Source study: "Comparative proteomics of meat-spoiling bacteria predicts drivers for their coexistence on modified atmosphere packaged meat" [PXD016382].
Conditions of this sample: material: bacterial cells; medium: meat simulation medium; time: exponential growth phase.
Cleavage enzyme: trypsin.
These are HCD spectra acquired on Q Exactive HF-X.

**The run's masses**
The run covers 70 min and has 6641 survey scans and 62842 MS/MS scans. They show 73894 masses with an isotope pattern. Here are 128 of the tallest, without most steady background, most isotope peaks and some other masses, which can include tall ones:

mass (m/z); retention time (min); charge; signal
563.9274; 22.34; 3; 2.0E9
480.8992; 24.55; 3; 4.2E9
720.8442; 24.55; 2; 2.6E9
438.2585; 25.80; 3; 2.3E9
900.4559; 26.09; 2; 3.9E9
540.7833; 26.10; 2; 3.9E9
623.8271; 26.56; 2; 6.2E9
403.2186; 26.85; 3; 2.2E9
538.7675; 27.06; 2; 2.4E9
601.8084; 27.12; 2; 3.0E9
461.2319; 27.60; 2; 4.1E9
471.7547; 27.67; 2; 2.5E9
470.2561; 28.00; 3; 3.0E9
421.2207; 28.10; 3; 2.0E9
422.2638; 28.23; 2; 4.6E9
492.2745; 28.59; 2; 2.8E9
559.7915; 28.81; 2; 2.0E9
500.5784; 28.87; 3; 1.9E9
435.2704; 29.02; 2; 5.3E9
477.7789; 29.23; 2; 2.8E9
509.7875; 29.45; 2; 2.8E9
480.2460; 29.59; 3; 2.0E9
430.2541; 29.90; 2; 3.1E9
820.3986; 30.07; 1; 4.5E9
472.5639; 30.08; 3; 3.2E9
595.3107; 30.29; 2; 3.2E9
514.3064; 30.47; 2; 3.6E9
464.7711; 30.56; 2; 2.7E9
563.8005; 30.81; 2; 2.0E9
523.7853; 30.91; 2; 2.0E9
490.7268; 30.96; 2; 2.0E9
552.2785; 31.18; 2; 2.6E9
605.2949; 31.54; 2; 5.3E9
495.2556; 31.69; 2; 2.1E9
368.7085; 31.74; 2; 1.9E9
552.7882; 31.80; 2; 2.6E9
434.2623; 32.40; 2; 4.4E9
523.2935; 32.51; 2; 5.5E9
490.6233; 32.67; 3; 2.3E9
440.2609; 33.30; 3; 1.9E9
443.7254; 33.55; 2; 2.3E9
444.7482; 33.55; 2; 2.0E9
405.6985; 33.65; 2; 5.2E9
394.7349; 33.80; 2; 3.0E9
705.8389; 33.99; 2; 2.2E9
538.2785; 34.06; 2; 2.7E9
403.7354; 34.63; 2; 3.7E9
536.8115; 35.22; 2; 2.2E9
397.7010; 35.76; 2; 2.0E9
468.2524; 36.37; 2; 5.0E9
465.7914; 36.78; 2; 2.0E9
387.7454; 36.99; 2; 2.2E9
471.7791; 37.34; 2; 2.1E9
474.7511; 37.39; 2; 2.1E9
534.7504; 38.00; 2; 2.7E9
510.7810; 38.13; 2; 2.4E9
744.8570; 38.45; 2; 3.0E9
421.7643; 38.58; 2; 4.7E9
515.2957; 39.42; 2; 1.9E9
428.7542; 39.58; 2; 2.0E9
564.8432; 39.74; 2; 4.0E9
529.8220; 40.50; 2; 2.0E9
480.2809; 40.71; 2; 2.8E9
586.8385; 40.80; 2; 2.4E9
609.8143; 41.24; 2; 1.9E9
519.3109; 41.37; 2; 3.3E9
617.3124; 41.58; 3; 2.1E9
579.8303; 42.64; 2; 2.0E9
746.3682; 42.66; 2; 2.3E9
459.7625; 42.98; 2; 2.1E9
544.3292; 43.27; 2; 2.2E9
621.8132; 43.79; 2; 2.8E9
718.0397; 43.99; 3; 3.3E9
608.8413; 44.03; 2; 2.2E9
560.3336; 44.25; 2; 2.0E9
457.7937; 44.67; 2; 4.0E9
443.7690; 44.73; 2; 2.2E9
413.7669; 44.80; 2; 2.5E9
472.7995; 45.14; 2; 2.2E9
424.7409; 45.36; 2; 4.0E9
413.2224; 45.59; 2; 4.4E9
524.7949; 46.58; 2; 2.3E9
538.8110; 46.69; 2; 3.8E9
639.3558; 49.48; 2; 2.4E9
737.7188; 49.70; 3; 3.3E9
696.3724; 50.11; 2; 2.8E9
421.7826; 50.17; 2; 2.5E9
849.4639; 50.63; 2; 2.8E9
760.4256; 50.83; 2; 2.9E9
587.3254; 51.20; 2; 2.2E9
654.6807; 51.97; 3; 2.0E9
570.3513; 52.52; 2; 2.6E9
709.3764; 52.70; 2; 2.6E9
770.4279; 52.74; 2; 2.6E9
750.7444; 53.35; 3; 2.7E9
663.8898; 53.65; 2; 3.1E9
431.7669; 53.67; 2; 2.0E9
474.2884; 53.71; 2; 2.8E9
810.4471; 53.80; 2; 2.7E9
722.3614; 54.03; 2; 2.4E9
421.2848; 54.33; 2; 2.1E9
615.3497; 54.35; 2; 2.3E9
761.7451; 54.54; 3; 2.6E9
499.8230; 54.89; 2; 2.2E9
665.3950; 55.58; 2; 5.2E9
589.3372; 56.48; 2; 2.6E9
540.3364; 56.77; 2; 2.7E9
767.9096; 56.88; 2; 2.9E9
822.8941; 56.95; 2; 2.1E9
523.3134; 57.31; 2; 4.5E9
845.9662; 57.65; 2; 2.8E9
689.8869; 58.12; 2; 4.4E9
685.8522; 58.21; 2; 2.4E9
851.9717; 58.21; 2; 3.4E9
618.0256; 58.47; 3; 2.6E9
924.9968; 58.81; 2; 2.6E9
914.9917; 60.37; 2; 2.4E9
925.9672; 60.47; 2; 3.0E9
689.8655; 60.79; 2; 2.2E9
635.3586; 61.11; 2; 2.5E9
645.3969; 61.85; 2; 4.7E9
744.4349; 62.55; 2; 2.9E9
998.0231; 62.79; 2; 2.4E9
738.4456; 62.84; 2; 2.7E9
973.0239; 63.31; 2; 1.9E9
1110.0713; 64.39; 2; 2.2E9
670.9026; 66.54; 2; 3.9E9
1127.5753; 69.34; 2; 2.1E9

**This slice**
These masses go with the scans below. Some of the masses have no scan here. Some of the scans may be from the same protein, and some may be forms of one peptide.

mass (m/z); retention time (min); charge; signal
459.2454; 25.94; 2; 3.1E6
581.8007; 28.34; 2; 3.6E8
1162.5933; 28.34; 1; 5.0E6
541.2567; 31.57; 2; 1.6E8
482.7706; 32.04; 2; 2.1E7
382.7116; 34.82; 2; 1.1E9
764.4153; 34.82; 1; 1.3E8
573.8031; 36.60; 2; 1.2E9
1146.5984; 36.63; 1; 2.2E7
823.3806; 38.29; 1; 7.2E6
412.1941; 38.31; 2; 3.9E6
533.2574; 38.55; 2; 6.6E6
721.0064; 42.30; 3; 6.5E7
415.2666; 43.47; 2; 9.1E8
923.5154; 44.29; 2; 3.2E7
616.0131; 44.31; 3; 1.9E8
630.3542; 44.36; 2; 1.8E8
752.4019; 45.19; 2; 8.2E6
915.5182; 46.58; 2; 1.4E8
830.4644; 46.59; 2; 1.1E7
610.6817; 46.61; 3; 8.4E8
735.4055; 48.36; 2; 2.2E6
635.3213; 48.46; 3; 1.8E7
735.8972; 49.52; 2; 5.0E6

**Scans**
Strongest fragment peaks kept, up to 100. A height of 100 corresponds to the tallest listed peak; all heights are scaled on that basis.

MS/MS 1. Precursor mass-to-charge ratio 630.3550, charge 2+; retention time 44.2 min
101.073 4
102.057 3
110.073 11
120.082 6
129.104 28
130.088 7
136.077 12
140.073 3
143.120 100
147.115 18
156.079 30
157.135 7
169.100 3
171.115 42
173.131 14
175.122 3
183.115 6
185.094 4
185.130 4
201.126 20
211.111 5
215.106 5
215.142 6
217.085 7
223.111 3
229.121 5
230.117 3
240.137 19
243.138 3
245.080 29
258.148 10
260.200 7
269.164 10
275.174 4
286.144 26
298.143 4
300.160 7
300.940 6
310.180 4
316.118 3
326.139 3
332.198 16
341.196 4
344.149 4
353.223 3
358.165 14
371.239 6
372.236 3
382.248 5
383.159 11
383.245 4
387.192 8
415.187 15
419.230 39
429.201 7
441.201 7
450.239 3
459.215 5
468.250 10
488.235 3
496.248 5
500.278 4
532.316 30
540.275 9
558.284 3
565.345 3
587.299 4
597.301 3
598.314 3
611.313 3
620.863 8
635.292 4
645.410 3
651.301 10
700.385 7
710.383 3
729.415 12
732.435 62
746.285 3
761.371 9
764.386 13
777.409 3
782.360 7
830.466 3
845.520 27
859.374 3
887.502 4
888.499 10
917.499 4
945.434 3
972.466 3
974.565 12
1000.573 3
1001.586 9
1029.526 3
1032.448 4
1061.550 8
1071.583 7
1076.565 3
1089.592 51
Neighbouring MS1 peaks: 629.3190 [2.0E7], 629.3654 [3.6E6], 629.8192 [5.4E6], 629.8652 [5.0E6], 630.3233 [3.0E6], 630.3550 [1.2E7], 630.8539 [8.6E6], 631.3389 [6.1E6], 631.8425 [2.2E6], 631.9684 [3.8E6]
Peptide matches:
#1 AVDELTVISGQK (very strong)
Source protein: Large ribosomal subunit protein uL5 (rplE, A0AAW9KBD3)
Marked peaks:
147.115 y1
275.174 y2
332.198 y3
419.230 y4
532.316 y5
732.435 y7
845.520 y8
974.565 y9
1089.592 y10
171.115 b2
286.144 b3
415.187 b4
129.104 y1-H2O
130.088 y1-NH3
1071.583 y10-H2O
611.313 b6-H2O
710.383 b7-H2O
143.120 a2
258.148 a3
387.192 a4
173.131 internal-TV-CO
183.115 internal-TV-H2O
201.126 internal-TV
215.106 internal-VD
215.142 internal-LT
217.085 internal-DE-CO
243.138 internal-EL
245.080 internal-DE
326.139 internal-VDE-H2O
344.149 internal-VDE
358.165 internal-DEL
459.215 internal-DELT
101.073 imm. Q
102.057 imm. E

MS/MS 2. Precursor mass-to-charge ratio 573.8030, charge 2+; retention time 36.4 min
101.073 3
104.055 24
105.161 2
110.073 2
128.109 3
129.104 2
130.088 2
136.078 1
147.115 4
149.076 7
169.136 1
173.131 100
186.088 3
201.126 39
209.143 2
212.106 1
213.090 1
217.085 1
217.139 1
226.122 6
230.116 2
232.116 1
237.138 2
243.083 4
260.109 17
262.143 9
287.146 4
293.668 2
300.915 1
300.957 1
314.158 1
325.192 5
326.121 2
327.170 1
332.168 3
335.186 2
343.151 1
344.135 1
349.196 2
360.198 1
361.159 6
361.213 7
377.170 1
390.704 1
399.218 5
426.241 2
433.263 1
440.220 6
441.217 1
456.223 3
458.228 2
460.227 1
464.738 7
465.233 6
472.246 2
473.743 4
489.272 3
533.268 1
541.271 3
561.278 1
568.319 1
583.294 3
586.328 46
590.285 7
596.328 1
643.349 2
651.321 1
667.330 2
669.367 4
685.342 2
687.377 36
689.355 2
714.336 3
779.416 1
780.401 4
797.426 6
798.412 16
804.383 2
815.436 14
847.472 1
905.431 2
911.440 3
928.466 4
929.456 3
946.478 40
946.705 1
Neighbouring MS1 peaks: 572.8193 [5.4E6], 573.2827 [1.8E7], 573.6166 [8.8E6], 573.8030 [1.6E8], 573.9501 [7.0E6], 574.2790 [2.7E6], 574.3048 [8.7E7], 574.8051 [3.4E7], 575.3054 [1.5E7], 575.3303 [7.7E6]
Peptide matches:
#1 SIMQTPQVDK (very strong)
Source protein: Large ribosomal subunit protein uL5 (rplE, A0AAW9KBD3)
Marked peaks:
147.115 y1
262.143 y2
361.213 y3
489.272 y4
586.328 y5
293.668 y5++
687.377 y6
815.436 y7
946.478 y8
473.743 y8++
201.126 b2
332.168 b3
460.227 b4
561.278 b5
129.104 y1-H2O
130.088 y1-NH3
472.246 y4-NH3
568.319 y5-H2O
669.367 y6-H2O
335.186 y6-H2O++
797.426 y7-H2O
798.412 y7-NH3
399.218 y7-H2O++
928.466 y8-H2O
929.456 y8-NH3
464.738 y8-H2O++
465.233 y8-NH3++
314.158 b3-H2O
173.131 a2
212.106 internal-QT-H2O
226.122 internal-PQ
230.116 internal-QT
232.116 internal-MQ-CO
260.109 internal-MQ
325.192 internal-PQV
327.170 internal-QTP
343.151 internal-MQT-H2O
361.159 internal-MQT
426.241 internal-TPQV
440.220 internal-PQVD
101.073 imm. Q
104.055 imm. M
Likely also present: TTHTAAMVTDVGGVDDK (3+, m/z 573.28): y3 377.170, b4 441.217, y5 533.268, b6 583.294, y6 590.285, y7 689.355, b7 714.336, y8 804.383, y9 905.431

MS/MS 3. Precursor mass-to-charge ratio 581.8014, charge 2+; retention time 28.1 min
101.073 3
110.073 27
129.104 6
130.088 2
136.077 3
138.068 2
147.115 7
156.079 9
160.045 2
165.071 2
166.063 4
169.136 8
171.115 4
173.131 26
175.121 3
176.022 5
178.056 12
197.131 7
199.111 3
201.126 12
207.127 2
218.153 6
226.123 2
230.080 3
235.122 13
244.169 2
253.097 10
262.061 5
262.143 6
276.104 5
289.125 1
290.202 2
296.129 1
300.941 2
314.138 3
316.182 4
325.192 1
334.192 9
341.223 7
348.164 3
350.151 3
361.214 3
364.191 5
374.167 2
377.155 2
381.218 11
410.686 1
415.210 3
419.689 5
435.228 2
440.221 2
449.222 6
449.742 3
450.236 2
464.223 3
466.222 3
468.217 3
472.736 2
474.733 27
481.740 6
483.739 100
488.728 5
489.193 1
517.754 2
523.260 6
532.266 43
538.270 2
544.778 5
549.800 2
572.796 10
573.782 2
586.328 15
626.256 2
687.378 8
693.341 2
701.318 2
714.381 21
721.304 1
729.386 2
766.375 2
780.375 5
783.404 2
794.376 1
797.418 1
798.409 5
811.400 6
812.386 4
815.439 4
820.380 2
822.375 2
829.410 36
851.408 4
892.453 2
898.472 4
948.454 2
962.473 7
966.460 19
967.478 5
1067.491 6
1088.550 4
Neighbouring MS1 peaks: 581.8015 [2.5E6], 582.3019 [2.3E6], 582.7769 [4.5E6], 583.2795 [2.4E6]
Against scan 2, the neutral mass is about 16.00 Da heavier. Shared peaks include that scan's b2, y1, y2, y3, y5, y6 and y7. Shifted by that mass, divided by the ion's charge: scan 2's b3 to 348.164, y8 to 962.473, y8++ to 481.740.
Peptide matches:
#1 SIM[Oxidation]QTPQVDK (very strong)
Source protein: Large ribosomal subunit protein uL5 (rplE, A0AAW9KBD3)
Marked peaks:
147.115 y1
262.143 y2
361.214 y3
586.328 y5
687.378 y6
815.439 y7
962.473 y8
481.740 y8++
201.126 b2
348.164 b3
129.104 y1-H2O
130.088 y1-NH3
798.409 y7-NH3
898.472 y8-CH4SO
449.742 y8-CH4SO++
472.736 y8-H2O++
173.131 a2
549.800 precursor-CH4SO++
572.796 precursor-H2O++
101.073 imm. Q

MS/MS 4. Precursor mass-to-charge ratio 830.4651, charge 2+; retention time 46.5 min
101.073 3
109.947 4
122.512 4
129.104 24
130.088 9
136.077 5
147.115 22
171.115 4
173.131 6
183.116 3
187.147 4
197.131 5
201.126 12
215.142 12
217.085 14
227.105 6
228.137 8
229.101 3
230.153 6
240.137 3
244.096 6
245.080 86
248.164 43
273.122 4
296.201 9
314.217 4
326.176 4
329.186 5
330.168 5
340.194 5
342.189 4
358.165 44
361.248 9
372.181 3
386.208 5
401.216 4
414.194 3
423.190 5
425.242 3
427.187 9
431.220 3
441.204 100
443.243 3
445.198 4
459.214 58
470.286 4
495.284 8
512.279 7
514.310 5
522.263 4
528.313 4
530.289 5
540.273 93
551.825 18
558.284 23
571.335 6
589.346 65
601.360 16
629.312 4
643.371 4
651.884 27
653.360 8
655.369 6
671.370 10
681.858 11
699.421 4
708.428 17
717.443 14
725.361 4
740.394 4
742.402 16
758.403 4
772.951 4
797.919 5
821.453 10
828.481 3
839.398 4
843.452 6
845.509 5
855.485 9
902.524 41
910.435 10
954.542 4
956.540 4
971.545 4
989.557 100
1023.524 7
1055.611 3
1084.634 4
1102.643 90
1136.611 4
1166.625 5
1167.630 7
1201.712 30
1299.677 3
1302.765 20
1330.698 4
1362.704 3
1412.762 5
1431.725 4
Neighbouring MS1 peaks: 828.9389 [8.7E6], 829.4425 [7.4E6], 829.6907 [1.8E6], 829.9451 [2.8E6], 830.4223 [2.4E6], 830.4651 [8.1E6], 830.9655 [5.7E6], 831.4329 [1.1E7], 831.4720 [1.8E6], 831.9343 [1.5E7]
Peptide matches:
#1 DELTVISGQKPMITK (very strong)
Source protein: Large ribosomal subunit protein uL5 (rplE, A0AAW9KBD3)
Marked peaks:
147.115 y1
248.164 y2
361.248 y3
589.346 y5
717.443 y6
845.509 y7
902.524 y8
989.557 y9
495.284 y9++
1102.643 y10
551.825 y10++
1201.712 y11
601.360 y11++
1302.765 y12
651.884 y12++
708.428 y13++
772.951 y14++
245.080 b2
358.165 b3
459.214 b4
558.284 b5
671.370 b6
758.403 b7
1299.677 b12
1412.762 b13
129.104 y1-H2O
130.088 y1-NH3
230.153 y2-H2O
571.335 y5-H2O
828.481 y7-NH3
971.545 y9-H2O
1084.634 y10-H2O
643.371 y12-NH3++
441.204 b4-H2O
540.273 b5-H2O
653.360 b6-H2O
740.394 b7-H2O
217.085 a2
330.168 a3
431.220 a4
530.289 a5
821.453 precursor-H2O++
173.131 internal-TV-CO
183.116 internal-TV-H2O
187.147 internal-LT-CO
197.131 internal-LT-H2O
201.126 internal-TV
215.142 internal-LT
273.122 internal-SGQ
342.189 internal-PMI
386.208 internal-ISGQ
470.286 internal-KPMI
101.073 imm. Q

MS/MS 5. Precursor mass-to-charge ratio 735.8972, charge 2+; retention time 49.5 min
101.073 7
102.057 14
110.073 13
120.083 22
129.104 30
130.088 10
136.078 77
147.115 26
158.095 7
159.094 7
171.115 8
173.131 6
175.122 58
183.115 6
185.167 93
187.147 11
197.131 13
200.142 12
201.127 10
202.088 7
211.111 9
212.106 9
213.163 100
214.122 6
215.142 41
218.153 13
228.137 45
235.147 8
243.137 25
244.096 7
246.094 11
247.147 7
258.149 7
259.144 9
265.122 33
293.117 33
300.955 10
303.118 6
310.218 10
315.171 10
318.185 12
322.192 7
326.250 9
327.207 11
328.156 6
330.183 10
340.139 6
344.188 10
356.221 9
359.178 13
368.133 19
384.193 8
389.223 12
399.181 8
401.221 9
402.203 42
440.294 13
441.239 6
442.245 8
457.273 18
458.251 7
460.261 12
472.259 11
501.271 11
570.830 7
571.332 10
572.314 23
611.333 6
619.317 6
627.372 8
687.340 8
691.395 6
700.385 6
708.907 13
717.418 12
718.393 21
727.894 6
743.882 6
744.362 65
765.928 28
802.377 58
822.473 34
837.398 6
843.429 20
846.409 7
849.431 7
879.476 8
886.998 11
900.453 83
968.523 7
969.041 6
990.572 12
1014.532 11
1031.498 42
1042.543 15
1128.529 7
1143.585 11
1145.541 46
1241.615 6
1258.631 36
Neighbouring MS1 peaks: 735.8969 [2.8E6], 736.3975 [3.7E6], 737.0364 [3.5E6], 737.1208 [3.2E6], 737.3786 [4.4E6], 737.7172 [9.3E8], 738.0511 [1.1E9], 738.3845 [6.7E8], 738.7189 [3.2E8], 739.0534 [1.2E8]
Peptide matches:
#1 IVINMGVGDAVSN[Ammonia-loss]AK (moderate)
Source protein: Large ribosomal subunit protein uL5 (rplE, A0AAW9KBD3), if the peptide is right
Marked peaks:
147.115 y1
218.153 y2
315.171 y3
402.203 y4
501.271 y5
572.314 y6
687.340 y7
744.362 y8
843.429 y9
900.453 y10
1031.498 y11
1145.541 y12
1258.631 y13
213.163 b2
326.250 b3
440.294 b4
571.332 b5
129.104 y1-H2O
130.088 y1-NH3
200.142 y2-H2O
201.127 y2-NH3
384.193 y4-H2O
611.333 b6-NH3
185.167 a2
214.122 internal-GVG
244.096 internal-GDA
258.149 internal-AVS
303.118 internal-NMG
327.207 internal-VIN
359.178 internal-INM
458.251 internal-VINM

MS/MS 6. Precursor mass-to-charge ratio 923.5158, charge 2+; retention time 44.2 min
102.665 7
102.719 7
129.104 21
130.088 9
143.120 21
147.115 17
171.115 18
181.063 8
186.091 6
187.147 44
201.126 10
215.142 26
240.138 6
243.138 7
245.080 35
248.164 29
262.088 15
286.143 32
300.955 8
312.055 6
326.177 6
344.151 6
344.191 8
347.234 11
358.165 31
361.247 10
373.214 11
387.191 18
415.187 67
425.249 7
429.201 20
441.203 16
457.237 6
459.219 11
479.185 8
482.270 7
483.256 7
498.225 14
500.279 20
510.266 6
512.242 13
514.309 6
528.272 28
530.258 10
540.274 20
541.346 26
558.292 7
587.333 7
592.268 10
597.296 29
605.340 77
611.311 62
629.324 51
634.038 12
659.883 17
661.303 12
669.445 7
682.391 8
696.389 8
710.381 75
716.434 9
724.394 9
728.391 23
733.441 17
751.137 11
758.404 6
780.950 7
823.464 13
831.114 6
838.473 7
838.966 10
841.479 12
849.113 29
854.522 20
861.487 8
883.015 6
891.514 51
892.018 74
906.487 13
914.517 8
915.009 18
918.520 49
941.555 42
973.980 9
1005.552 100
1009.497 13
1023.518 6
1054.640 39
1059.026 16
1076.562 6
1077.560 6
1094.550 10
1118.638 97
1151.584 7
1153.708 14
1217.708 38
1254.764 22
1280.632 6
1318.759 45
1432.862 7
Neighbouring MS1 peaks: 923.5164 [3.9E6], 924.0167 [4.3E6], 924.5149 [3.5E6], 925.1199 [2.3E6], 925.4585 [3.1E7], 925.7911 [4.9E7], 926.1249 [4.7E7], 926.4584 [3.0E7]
Relative to scan 4, this peptide measures about 186.10 Da heavier. Shared peaks include scan 4's y1, y2 and y3.
Peptide matches:
#1 AVDELTVISGQKPM[Oxidation]ITK (very strong)
Source protein: Large ribosomal subunit protein uL5 (rplE, A0AAW9KBD3)
Marked peaks:
147.115 y1
248.164 y2
361.247 y3
605.340 y5
733.441 y6
918.520 y8
1005.552 y9
1118.638 y10
1217.708 y11
1318.759 y12
659.883 y12++
780.950 y14++
171.115 b2
286.143 b3
415.187 b4
528.272 b5
629.324 b6
728.391 b7
841.479 b8
129.104 y1-H2O
130.088 y1-NH3
587.333 y5-H2O
854.522 y8-CH4SO
941.555 y9-CH4SO
1054.640 y10-CH4SO
1153.708 y11-CH4SO
1254.764 y12-CH4SO
510.266 b5-H2O
611.311 b6-H2O
710.381 b7-H2O
823.464 b8-H2O
143.120 a2
387.191 a4
500.279 a5
891.514 precursor-CH4SO++
914.517 precursor-H2O++
915.009 precursor-NH3++
186.091 internal-GQ
187.147 internal-LT-CO
201.126 internal-TV
215.142 internal-LT
243.138 internal-EL
245.080 internal-DE
344.151 internal-VDE
358.165 internal-DEL
457.237 internal-VDEL
892.018 precursor-CH4SO++ isotope

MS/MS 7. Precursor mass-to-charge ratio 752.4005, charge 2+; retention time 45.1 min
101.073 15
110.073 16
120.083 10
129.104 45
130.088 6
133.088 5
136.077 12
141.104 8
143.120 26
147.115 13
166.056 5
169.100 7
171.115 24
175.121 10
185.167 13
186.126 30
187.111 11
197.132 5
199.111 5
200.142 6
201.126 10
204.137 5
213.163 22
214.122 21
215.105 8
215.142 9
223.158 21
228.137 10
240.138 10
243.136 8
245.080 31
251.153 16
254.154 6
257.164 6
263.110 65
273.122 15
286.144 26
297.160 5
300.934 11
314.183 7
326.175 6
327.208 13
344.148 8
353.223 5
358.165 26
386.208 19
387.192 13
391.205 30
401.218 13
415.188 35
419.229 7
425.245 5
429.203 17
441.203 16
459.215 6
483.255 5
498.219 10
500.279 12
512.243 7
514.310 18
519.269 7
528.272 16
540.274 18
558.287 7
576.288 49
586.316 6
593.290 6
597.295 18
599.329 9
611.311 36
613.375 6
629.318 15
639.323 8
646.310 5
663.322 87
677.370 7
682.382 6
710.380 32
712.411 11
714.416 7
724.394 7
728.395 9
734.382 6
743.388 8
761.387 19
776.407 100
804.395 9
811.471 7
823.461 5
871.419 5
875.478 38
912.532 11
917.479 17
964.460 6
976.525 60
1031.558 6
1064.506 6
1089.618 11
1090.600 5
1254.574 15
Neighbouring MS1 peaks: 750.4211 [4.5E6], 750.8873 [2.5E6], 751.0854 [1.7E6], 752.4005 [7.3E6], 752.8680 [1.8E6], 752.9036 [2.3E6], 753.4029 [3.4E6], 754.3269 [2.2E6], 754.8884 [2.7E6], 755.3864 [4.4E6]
Relative to scan 6, this peptide measures about 342.23 Da lighter. The peaks in common include that scan's b2, b3, b4, b5, b6 and b7. Shifted by that mass: scan 6's y5 to 263.110 (y2 here), y6 to 391.205 (y3 here), y8 to 576.288 (y5 here), y9 to 663.322 (y6 here), y10 to 776.407 (y7 here).
Peptide matches:
#1 AVDELTVISGQKPM[Oxidation] (very strong)
Source protein: Large ribosomal subunit protein uL5 (rplE, A0AAW9KBD3)
Marked peaks:
166.056 y1
263.110 y2
391.205 y3
519.269 y4
576.288 y5
663.322 y6
776.407 y7
875.478 y8
976.525 y9
1089.618 y10
171.115 b2
286.144 b3
415.188 b4
528.272 b5
629.318 b6
728.395 b7
199.111 y2-CH4SO
327.208 y3-CH4SO
712.411 y7-CH4SO
912.532 y9-CH4SO
611.311 b6-H2O
710.380 b7-H2O
823.461 b8-H2O
143.120 a2
387.192 a4
500.279 a5
743.388 precursor-H2O++
185.167 internal-VI-CO
187.111 internal-VD-CO
197.132 internal-LT-H2O
201.126 internal-TV
213.163 internal-VI
215.105 internal-VD
215.142 internal-LT
243.136 internal-EL
245.080 internal-DE
257.164 internal-QK
273.122 internal-SGQ
344.148 internal-VDE
358.165 internal-DEL
386.208 internal-ISGQ
401.218 internal-SGQK
459.215 internal-DELT
101.073 imm. Q

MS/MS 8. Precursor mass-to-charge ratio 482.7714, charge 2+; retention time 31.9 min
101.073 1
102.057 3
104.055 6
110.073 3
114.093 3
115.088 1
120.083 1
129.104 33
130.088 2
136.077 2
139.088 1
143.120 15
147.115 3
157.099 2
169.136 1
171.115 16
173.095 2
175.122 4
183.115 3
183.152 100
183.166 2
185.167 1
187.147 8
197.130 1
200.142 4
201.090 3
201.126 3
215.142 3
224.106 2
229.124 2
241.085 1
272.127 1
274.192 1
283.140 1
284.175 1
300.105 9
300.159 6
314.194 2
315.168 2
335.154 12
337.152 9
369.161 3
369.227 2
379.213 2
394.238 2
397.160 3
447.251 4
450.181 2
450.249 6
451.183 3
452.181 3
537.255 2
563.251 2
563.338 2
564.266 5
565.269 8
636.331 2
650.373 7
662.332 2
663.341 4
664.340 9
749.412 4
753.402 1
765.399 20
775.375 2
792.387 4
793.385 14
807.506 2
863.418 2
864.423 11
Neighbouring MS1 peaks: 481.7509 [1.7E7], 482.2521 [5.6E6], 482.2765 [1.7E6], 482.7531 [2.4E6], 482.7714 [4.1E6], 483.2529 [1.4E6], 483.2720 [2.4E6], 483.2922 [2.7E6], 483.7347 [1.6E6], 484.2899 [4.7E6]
Peptide matches:
#1 AKN[Deamidated]SIAGFR (strong)
Source protein: Large ribosomal subunit protein uL5 (rplE, A0AAW9KBD3)
Marked peaks:
175.122 y1
379.213 y3
450.249 y4
563.338 y5
650.373 y6
765.399 y7
447.251 y8++
200.142 b2
315.168 b3
183.115 b2-NH3
120.083 imm. F

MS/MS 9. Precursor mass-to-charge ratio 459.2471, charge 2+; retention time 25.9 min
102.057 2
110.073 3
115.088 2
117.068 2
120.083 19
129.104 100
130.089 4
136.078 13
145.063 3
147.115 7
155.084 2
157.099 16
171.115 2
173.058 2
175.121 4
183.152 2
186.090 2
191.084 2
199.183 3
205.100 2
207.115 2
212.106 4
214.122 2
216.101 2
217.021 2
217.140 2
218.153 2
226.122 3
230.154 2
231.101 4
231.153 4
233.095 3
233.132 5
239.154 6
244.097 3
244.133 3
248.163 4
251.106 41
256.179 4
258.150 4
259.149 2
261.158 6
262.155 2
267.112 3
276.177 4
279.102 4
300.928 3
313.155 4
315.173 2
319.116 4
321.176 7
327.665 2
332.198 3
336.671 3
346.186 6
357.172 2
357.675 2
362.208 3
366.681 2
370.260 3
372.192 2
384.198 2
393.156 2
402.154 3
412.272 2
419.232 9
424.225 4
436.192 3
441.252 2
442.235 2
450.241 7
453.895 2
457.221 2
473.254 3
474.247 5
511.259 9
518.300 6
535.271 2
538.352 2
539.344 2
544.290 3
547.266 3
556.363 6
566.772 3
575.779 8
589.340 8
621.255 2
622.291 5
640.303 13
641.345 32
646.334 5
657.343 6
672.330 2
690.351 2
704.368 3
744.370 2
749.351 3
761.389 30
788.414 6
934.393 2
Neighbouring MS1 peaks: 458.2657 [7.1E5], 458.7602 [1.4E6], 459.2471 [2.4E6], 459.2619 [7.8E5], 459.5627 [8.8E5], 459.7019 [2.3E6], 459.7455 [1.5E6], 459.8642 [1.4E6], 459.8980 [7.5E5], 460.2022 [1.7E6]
Peptide matches:
#1 GVGDAVSNAK (very strong)
Source protein: Large ribosomal subunit protein uL5 (rplE, A0AAW9KBD3)
Marked peaks:
147.115 y1
218.153 y2
332.198 y3
419.232 y4
518.300 y5
589.340 y6
704.368 y7
761.389 y8
157.099 b2
214.122 b3
130.089 y1-NH3
315.173 y3-NH3
744.370 y8-NH3
372.192 y8-H2O++
129.104 a2
450.241 precursor-H2O++
244.097 internal-GDA
258.150 internal-AVS

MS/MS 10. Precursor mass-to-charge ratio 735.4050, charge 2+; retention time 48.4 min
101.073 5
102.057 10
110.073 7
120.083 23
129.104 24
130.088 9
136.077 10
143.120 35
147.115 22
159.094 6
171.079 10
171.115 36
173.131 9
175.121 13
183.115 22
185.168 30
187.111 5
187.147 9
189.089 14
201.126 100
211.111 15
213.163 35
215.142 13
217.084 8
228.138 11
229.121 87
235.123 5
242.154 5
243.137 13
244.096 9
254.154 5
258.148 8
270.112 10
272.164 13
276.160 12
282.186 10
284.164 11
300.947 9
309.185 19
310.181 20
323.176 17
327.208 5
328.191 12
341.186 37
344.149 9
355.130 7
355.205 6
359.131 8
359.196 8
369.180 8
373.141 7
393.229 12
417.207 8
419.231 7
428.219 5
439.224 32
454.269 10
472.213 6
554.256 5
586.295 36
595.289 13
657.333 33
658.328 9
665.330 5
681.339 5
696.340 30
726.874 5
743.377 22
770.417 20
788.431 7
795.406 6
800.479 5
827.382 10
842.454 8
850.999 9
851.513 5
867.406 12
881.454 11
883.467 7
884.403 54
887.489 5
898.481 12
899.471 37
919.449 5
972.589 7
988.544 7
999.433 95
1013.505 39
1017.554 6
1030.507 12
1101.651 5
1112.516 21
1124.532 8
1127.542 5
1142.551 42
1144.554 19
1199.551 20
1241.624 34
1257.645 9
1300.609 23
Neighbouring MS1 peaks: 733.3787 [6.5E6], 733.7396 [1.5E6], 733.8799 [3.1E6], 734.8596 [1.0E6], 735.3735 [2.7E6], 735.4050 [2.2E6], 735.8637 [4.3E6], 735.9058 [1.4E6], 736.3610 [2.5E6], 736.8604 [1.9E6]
Peptide matches:
#1 IVINMGVGD[Dehydrated]AVSNAK (moderate)
Source protein: Large ribosomal subunit protein uL5 (rplE, A0AAW9KBD3), if the peptide is right
Marked peaks:
147.115 y1
419.231 y4
743.377 y8
842.454 y9
899.471 y10
1030.507 y11
1144.554 y12
1257.645 y13
213.163 b2
129.104 y1-H2O
130.088 y1-NH3
201.126 y2-NH3
1127.542 y12-NH3
185.168 a2

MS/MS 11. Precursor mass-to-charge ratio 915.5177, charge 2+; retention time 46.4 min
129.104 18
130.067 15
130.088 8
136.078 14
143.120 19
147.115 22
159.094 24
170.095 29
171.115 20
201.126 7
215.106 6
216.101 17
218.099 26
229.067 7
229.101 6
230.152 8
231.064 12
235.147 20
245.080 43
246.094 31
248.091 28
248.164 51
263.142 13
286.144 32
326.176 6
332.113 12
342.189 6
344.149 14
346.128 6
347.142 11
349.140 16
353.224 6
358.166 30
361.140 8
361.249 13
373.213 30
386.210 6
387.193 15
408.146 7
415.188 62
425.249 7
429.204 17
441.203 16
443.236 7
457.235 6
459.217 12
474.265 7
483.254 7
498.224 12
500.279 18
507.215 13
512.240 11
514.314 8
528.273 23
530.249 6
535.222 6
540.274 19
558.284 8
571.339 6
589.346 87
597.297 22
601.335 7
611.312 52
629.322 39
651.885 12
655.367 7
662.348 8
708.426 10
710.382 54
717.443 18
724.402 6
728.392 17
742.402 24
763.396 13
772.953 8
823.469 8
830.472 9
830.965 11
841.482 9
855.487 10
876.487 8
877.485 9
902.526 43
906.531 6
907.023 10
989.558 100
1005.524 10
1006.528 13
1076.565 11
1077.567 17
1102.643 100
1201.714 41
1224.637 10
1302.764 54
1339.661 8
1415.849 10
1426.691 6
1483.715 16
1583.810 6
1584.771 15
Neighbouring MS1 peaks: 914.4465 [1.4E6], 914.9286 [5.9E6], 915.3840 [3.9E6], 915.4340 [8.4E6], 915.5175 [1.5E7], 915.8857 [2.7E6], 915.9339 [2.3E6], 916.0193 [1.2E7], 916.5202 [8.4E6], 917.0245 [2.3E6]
Compared with scan 6, the neutral mass is about 16.00 Da lighter. Recurring here: scan 6's b4, b5, b6, b7, b8, y1, y2 and y3. Shifted by that mass: scan 6's y5 to 589.346, y6 to 717.443, y8 to 902.526, y9 to 989.558, y10 to 1102.643.
Peptide matches:
#1 AVDELTVISGQKPMITK (very strong)
Source protein: Large ribosomal subunit protein uL5 (rplE, A0AAW9KBD3)
Marked peaks:
147.115 y1
248.164 y2
361.249 y3
589.346 y5
717.443 y6
902.526 y8
989.558 y9
1102.643 y10
1201.714 y11
1302.764 y12
651.885 y12++
1415.849 y13
708.426 y13++
772.953 y14++
171.115 b2
286.144 b3
415.188 b4
528.273 b5
629.322 b6
728.392 b7
841.482 b8
129.104 y1-H2O
130.088 y1-NH3
230.152 y2-H2O
571.339 y5-H2O
611.312 b6-H2O
710.382 b7-H2O
823.469 b8-H2O
143.120 a2
387.193 a4
500.279 a5
201.126 internal-TV
215.106 internal-VD
229.101 internal-PM
245.080 internal-DE
342.189 internal-PMI
344.149 internal-VDE
358.166 internal-DEL
386.210 internal-ISGQ
443.236 internal-PMIT
457.235 internal-VDEL
459.217 internal-DELT
Likely also present: NMTGSDFAEITSTTPEK (2+, m/z 914.92): b2 246.094, b3 347.142, y3 373.213, y4 474.265, y6 662.348, y7 763.396, y9 1005.524, y10 1076.565

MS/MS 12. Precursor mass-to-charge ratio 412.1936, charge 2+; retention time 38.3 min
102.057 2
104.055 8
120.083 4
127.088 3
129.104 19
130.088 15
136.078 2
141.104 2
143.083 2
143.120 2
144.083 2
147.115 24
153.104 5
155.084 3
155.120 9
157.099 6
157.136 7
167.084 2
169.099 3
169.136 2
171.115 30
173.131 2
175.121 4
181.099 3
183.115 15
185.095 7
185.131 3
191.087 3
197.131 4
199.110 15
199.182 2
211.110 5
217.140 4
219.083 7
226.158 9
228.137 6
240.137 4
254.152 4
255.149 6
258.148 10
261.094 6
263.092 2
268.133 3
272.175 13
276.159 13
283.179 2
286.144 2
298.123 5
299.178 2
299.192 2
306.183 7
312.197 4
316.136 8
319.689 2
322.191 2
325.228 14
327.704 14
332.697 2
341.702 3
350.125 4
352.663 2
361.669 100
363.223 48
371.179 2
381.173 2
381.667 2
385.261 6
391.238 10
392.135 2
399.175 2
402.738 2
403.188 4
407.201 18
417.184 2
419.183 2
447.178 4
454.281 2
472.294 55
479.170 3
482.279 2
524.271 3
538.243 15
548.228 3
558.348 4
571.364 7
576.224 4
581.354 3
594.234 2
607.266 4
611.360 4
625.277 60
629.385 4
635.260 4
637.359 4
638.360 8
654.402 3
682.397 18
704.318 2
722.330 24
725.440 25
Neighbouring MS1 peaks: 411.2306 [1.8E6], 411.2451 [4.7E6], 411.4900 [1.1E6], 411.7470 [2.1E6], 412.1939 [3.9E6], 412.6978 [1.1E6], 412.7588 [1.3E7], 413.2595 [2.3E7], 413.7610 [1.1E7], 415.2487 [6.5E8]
Peptide matches:
#1 TPSMMEK (very strong)
Source protein: Large ribosomal subunit protein uL5 (rplE, A0AAW9KBD3)
Marked peaks:
147.115 y1
276.159 y2
407.201 y3
538.243 y4
625.277 y5
722.330 y6
361.669 y6++
199.110 b2
286.144 b3
417.184 b4
548.228 b5
129.104 y1-H2O
130.088 y1-NH3
607.266 y5-H2O
704.318 y6-H2O
352.663 y6-H2O++
181.099 b2-H2O
268.133 b3-H2O
399.175 b4-H2O
171.115 a2
258.148 a3
403.188 precursor-H2O++
157.099 internal-PS-CO
167.084 internal-PS-H2O
185.095 internal-PS
191.087 internal-SM-CO
219.083 internal-SM
261.094 internal-ME
263.092 internal-MM
298.123 internal-PSM-H2O
316.136 internal-PSM
350.125 internal-SMM
392.135 internal-MME
447.178 internal-PSMM
479.170 internal-SMME
576.224 internal-PSMME
102.057 imm. E
104.055 imm. M

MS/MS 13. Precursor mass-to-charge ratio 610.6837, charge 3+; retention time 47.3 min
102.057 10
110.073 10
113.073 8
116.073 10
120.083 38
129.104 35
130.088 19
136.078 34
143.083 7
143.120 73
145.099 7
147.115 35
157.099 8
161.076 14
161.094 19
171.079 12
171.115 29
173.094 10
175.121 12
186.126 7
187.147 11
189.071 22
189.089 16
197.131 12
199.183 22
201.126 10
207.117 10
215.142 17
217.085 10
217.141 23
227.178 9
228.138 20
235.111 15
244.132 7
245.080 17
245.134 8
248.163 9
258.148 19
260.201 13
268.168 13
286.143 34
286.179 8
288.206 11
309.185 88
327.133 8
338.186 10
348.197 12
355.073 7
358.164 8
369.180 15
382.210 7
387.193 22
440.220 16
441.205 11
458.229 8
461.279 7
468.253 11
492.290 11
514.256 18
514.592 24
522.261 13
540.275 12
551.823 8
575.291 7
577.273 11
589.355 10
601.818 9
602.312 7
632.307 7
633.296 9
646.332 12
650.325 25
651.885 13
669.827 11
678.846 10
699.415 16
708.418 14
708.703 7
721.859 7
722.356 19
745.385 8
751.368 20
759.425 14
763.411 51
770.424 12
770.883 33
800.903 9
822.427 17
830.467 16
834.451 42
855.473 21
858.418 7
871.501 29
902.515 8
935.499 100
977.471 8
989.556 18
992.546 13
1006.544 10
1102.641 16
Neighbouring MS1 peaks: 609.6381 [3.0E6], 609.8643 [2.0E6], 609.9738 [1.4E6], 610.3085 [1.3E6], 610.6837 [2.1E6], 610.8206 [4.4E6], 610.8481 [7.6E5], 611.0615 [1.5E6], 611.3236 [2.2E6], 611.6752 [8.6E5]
The same neutral mass as scan 11, at another charge. Recurring here: scan 11's b3, y1, y2, y8, y9, y10, y12++ and y13++.
Peptide matches:
#1 AVDELTVISGQKPMITK (very strong)
Source protein: Large ribosomal subunit protein uL5 (rplE, A0AAW9KBD3)
Marked peaks:
147.115 y1
248.163 y2
492.290 y4
902.515 y8
989.556 y9
1102.641 y10
551.823 y10++
651.885 y12++
708.418 y13++
830.467 y15++
171.115 b2
286.143 b3
129.104 y1-H2O
130.088 y1-NH3
116.073 y2-NH3++
699.415 y13-H2O++
143.120 a2
258.148 a3
358.164 internal-DEL
102.057 imm. E

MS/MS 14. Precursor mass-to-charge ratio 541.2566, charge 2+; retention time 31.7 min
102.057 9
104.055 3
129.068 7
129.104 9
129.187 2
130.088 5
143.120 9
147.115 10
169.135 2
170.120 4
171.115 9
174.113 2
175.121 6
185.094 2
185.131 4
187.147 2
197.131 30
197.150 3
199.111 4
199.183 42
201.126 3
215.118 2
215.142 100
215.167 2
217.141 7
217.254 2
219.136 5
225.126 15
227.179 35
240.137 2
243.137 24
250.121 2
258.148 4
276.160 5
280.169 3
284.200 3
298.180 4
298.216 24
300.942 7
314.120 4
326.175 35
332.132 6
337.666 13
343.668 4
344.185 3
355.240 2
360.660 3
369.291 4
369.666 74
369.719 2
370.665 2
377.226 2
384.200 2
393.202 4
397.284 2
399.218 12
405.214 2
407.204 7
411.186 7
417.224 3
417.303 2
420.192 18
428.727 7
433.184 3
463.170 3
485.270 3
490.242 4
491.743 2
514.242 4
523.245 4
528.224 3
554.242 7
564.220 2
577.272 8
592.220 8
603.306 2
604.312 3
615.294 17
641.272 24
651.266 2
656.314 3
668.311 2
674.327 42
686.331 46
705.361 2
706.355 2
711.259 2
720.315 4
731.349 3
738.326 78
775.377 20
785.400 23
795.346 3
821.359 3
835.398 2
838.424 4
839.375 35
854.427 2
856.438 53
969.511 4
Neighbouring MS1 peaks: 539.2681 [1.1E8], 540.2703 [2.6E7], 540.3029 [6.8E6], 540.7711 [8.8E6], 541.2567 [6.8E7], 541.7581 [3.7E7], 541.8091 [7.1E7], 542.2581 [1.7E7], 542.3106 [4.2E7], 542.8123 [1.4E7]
Against scan 12, this peptide measures about 258.13 Da heavier. Shared peaks include that scan's y1, y2 and y3.
Peptide matches:
#1 EITPSM[Oxidation]MEK (strong)
#2 EITPSMM[Oxidation]EK (very weak)
Source protein: Large ribosomal subunit protein uL5 (rplE, A0AAW9KBD3)
Marked peaks, taking the likeliest candidate:
147.115 y1
276.160 y2
407.204 y3
554.242 y4
641.272 y5
738.326 y6
369.666 y6++
839.375 y7
420.192 y7++
243.137 b2
344.185 b3
129.104 y1-H2O
130.088 y1-NH3
258.148 y2-H2O
490.242 y4-CH4SO
577.272 y5-CH4SO
674.327 y6-CH4SO
720.315 y6-H2O
337.666 y6-CH4SO++
360.660 y6-H2O++
775.377 y7-CH4SO
821.359 y7-H2O
411.186 y7-H2O++
225.126 b2-H2O
326.175 b3-H2O
102.057 a1
215.142 a2
171.115 internal-TP-CO
185.094 internal-PS
199.111 internal-TP
314.120 internal-PSM[Oxidation]-H2O
332.132 internal-PSM[Oxidation]
433.184 internal-TPSM[Oxidation]
592.220 internal-PSM[Oxidation]ME
104.055 imm. M

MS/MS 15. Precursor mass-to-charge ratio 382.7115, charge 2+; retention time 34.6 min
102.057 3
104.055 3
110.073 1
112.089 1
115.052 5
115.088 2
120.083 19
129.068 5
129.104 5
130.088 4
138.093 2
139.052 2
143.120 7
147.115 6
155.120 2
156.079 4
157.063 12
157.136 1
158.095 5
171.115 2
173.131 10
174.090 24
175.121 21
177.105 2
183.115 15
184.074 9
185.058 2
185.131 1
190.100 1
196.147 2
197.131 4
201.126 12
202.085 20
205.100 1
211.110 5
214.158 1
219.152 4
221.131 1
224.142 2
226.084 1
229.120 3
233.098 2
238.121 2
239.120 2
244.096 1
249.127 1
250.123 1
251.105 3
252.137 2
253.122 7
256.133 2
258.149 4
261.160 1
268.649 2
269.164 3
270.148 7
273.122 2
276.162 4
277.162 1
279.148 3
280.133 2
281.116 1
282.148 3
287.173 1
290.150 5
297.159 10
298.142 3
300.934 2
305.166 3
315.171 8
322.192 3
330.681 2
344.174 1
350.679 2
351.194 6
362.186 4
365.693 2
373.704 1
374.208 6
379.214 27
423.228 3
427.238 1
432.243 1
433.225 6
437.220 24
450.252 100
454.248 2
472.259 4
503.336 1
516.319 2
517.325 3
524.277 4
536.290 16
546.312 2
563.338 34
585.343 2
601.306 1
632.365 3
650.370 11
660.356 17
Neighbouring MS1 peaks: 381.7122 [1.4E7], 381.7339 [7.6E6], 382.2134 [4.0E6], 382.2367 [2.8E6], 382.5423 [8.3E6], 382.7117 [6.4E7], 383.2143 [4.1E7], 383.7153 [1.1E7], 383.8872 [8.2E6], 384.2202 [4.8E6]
Relative to scan 8, this peptide measures about 200.12 Da lighter. The peaks in common include scan 8's y1, y3, y4, y5 and y6.
Peptide matches:
#1 NSIAGFR (very strong)
Source protein: Large ribosomal subunit protein uL5 (rplE, A0AAW9KBD3)
Marked peaks:
175.121 y1
322.192 y2
379.214 y3
450.252 y4
563.338 y5
650.370 y6
202.085 b2
315.171 b3
158.095 y1-NH3
305.166 y2-NH3
362.186 y3-NH3
432.243 y4-H2O
433.225 y4-NH3
546.312 y5-NH3
632.365 y6-H2O
184.074 b2-H2O
185.058 b2-NH3
297.159 b3-H2O
298.142 b3-NH3
174.090 a2
287.173 a3
373.704 precursor-H2O++
129.068 internal-AG
157.136 internal-IA-CO
173.131 internal-SI-CO
177.105 internal-GF-CO
183.115 internal-SI-H2O
185.131 internal-IA
201.126 internal-SI
205.100 internal-GF
112.089 imm. R-NH3
120.083 imm. F

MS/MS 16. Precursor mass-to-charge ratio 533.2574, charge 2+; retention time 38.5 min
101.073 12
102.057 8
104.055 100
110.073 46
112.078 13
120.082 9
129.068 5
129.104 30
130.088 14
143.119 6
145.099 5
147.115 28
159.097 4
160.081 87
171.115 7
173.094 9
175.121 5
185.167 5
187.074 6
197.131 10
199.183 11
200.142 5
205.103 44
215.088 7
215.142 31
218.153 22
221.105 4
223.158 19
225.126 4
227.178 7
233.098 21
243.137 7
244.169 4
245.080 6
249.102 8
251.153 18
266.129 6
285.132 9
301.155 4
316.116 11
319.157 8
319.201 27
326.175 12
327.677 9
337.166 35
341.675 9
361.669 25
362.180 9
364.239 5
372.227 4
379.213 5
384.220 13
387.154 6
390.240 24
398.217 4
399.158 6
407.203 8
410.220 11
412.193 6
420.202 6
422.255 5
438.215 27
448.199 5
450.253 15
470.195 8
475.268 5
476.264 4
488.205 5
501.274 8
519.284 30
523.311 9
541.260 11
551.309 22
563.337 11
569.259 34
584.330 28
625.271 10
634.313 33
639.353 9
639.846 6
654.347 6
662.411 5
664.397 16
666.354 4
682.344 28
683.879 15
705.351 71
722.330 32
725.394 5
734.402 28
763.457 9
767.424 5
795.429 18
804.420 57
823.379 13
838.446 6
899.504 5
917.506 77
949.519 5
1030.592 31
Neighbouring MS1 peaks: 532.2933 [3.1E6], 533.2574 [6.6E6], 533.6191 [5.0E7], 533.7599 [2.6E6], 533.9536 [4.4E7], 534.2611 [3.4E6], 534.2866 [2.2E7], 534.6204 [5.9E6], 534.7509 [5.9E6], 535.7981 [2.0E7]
Relative to scan 14, this peptide measures about 16.00 Da lighter. Shared peaks include that scan's b2, y1 and y3. Shifted by that mass, divided by the ion's charge: that scan's y5 to 625.271, y6 to 722.330, y6++ to 361.669, y7 to 823.379, y7++ to 412.193.
Peptide matches:
#1 EITPSMMEK (very strong)
Source protein: Large ribosomal subunit protein uL5 (rplE, A0AAW9KBD3)
Marked peaks:
147.115 y1
407.203 y3
625.271 y5
722.330 y6
361.669 y6++
823.379 y7
412.193 y7++
243.137 b2
129.104 y1-H2O
130.088 y1-NH3
225.126 b2-H2O
326.175 b3-H2O
102.057 a1
215.142 a2
104.055 imm. M
Likely also present: MTAQHILVADEATAK (3+, m/z 533.62): y2 218.153, b2 233.098, y3 319.201, y4 390.240, y5 519.284, b5 569.259, y6 634.313, b6 682.344, y7 705.351, b7 795.429, y8 804.420, y9 917.506, y10 1030.592

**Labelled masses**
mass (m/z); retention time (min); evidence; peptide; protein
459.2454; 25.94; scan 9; GVGDAVSNAK; rplE
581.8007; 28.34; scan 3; SIM[Oxidation]QTPQVDK; rplE
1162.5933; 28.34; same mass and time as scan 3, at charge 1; SIM[Oxidation]QTPQVDK; rplE
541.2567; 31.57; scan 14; EITPSM[Oxidation]MEK (site uncertain); rplE
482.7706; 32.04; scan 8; AKN[Deamidated]SIAGFR; rplE
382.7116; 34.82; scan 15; NSIAGFR; rplE
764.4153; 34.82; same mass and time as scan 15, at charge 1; NSIAGFR; rplE
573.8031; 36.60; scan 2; SIMQTPQVDK; rplE
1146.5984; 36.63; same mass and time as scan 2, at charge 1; SIMQTPQVDK; rplE
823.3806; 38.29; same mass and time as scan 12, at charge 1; TPSMMEK; rplE
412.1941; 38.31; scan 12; TPSMMEK; rplE
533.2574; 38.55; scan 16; EITPSMMEK; rplE
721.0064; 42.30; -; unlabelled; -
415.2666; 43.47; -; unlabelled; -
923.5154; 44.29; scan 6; AVDELTVISGQKPM[Oxidation]ITK; rplE
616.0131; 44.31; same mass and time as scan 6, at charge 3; AVDELTVISGQKPM[Oxidation]ITK; rplE
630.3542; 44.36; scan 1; AVDELTVISGQK; rplE
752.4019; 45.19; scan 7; AVDELTVISGQKPM[Oxidation]; rplE
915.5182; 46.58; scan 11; AVDELTVISGQKPMITK; rplE
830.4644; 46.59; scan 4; DELTVISGQKPMITK; rplE
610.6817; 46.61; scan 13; AVDELTVISGQKPMITK; rplE
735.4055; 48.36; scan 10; IVINMGVGD[Dehydrated]AVSNAK (uncertain); rplE, if the peptide is right
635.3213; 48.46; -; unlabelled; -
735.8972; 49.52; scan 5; IVINMGVGDAVSN[Ammonia-loss]AK (uncertain); rplE, if the peptide is right

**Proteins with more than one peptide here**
- Scans 1, 2, 3, 4, 6, 7, 8, 9, 11, 12, 13, 14, 15 and 16: 10 peptides of Large ribosomal subunit protein uL5 (rplE, A0AAW9KBD3). These scans cover residues 11-19, 24-33, 39-48 and 53-78 of its 179 residues. Scans 5 and 10 may belong here too.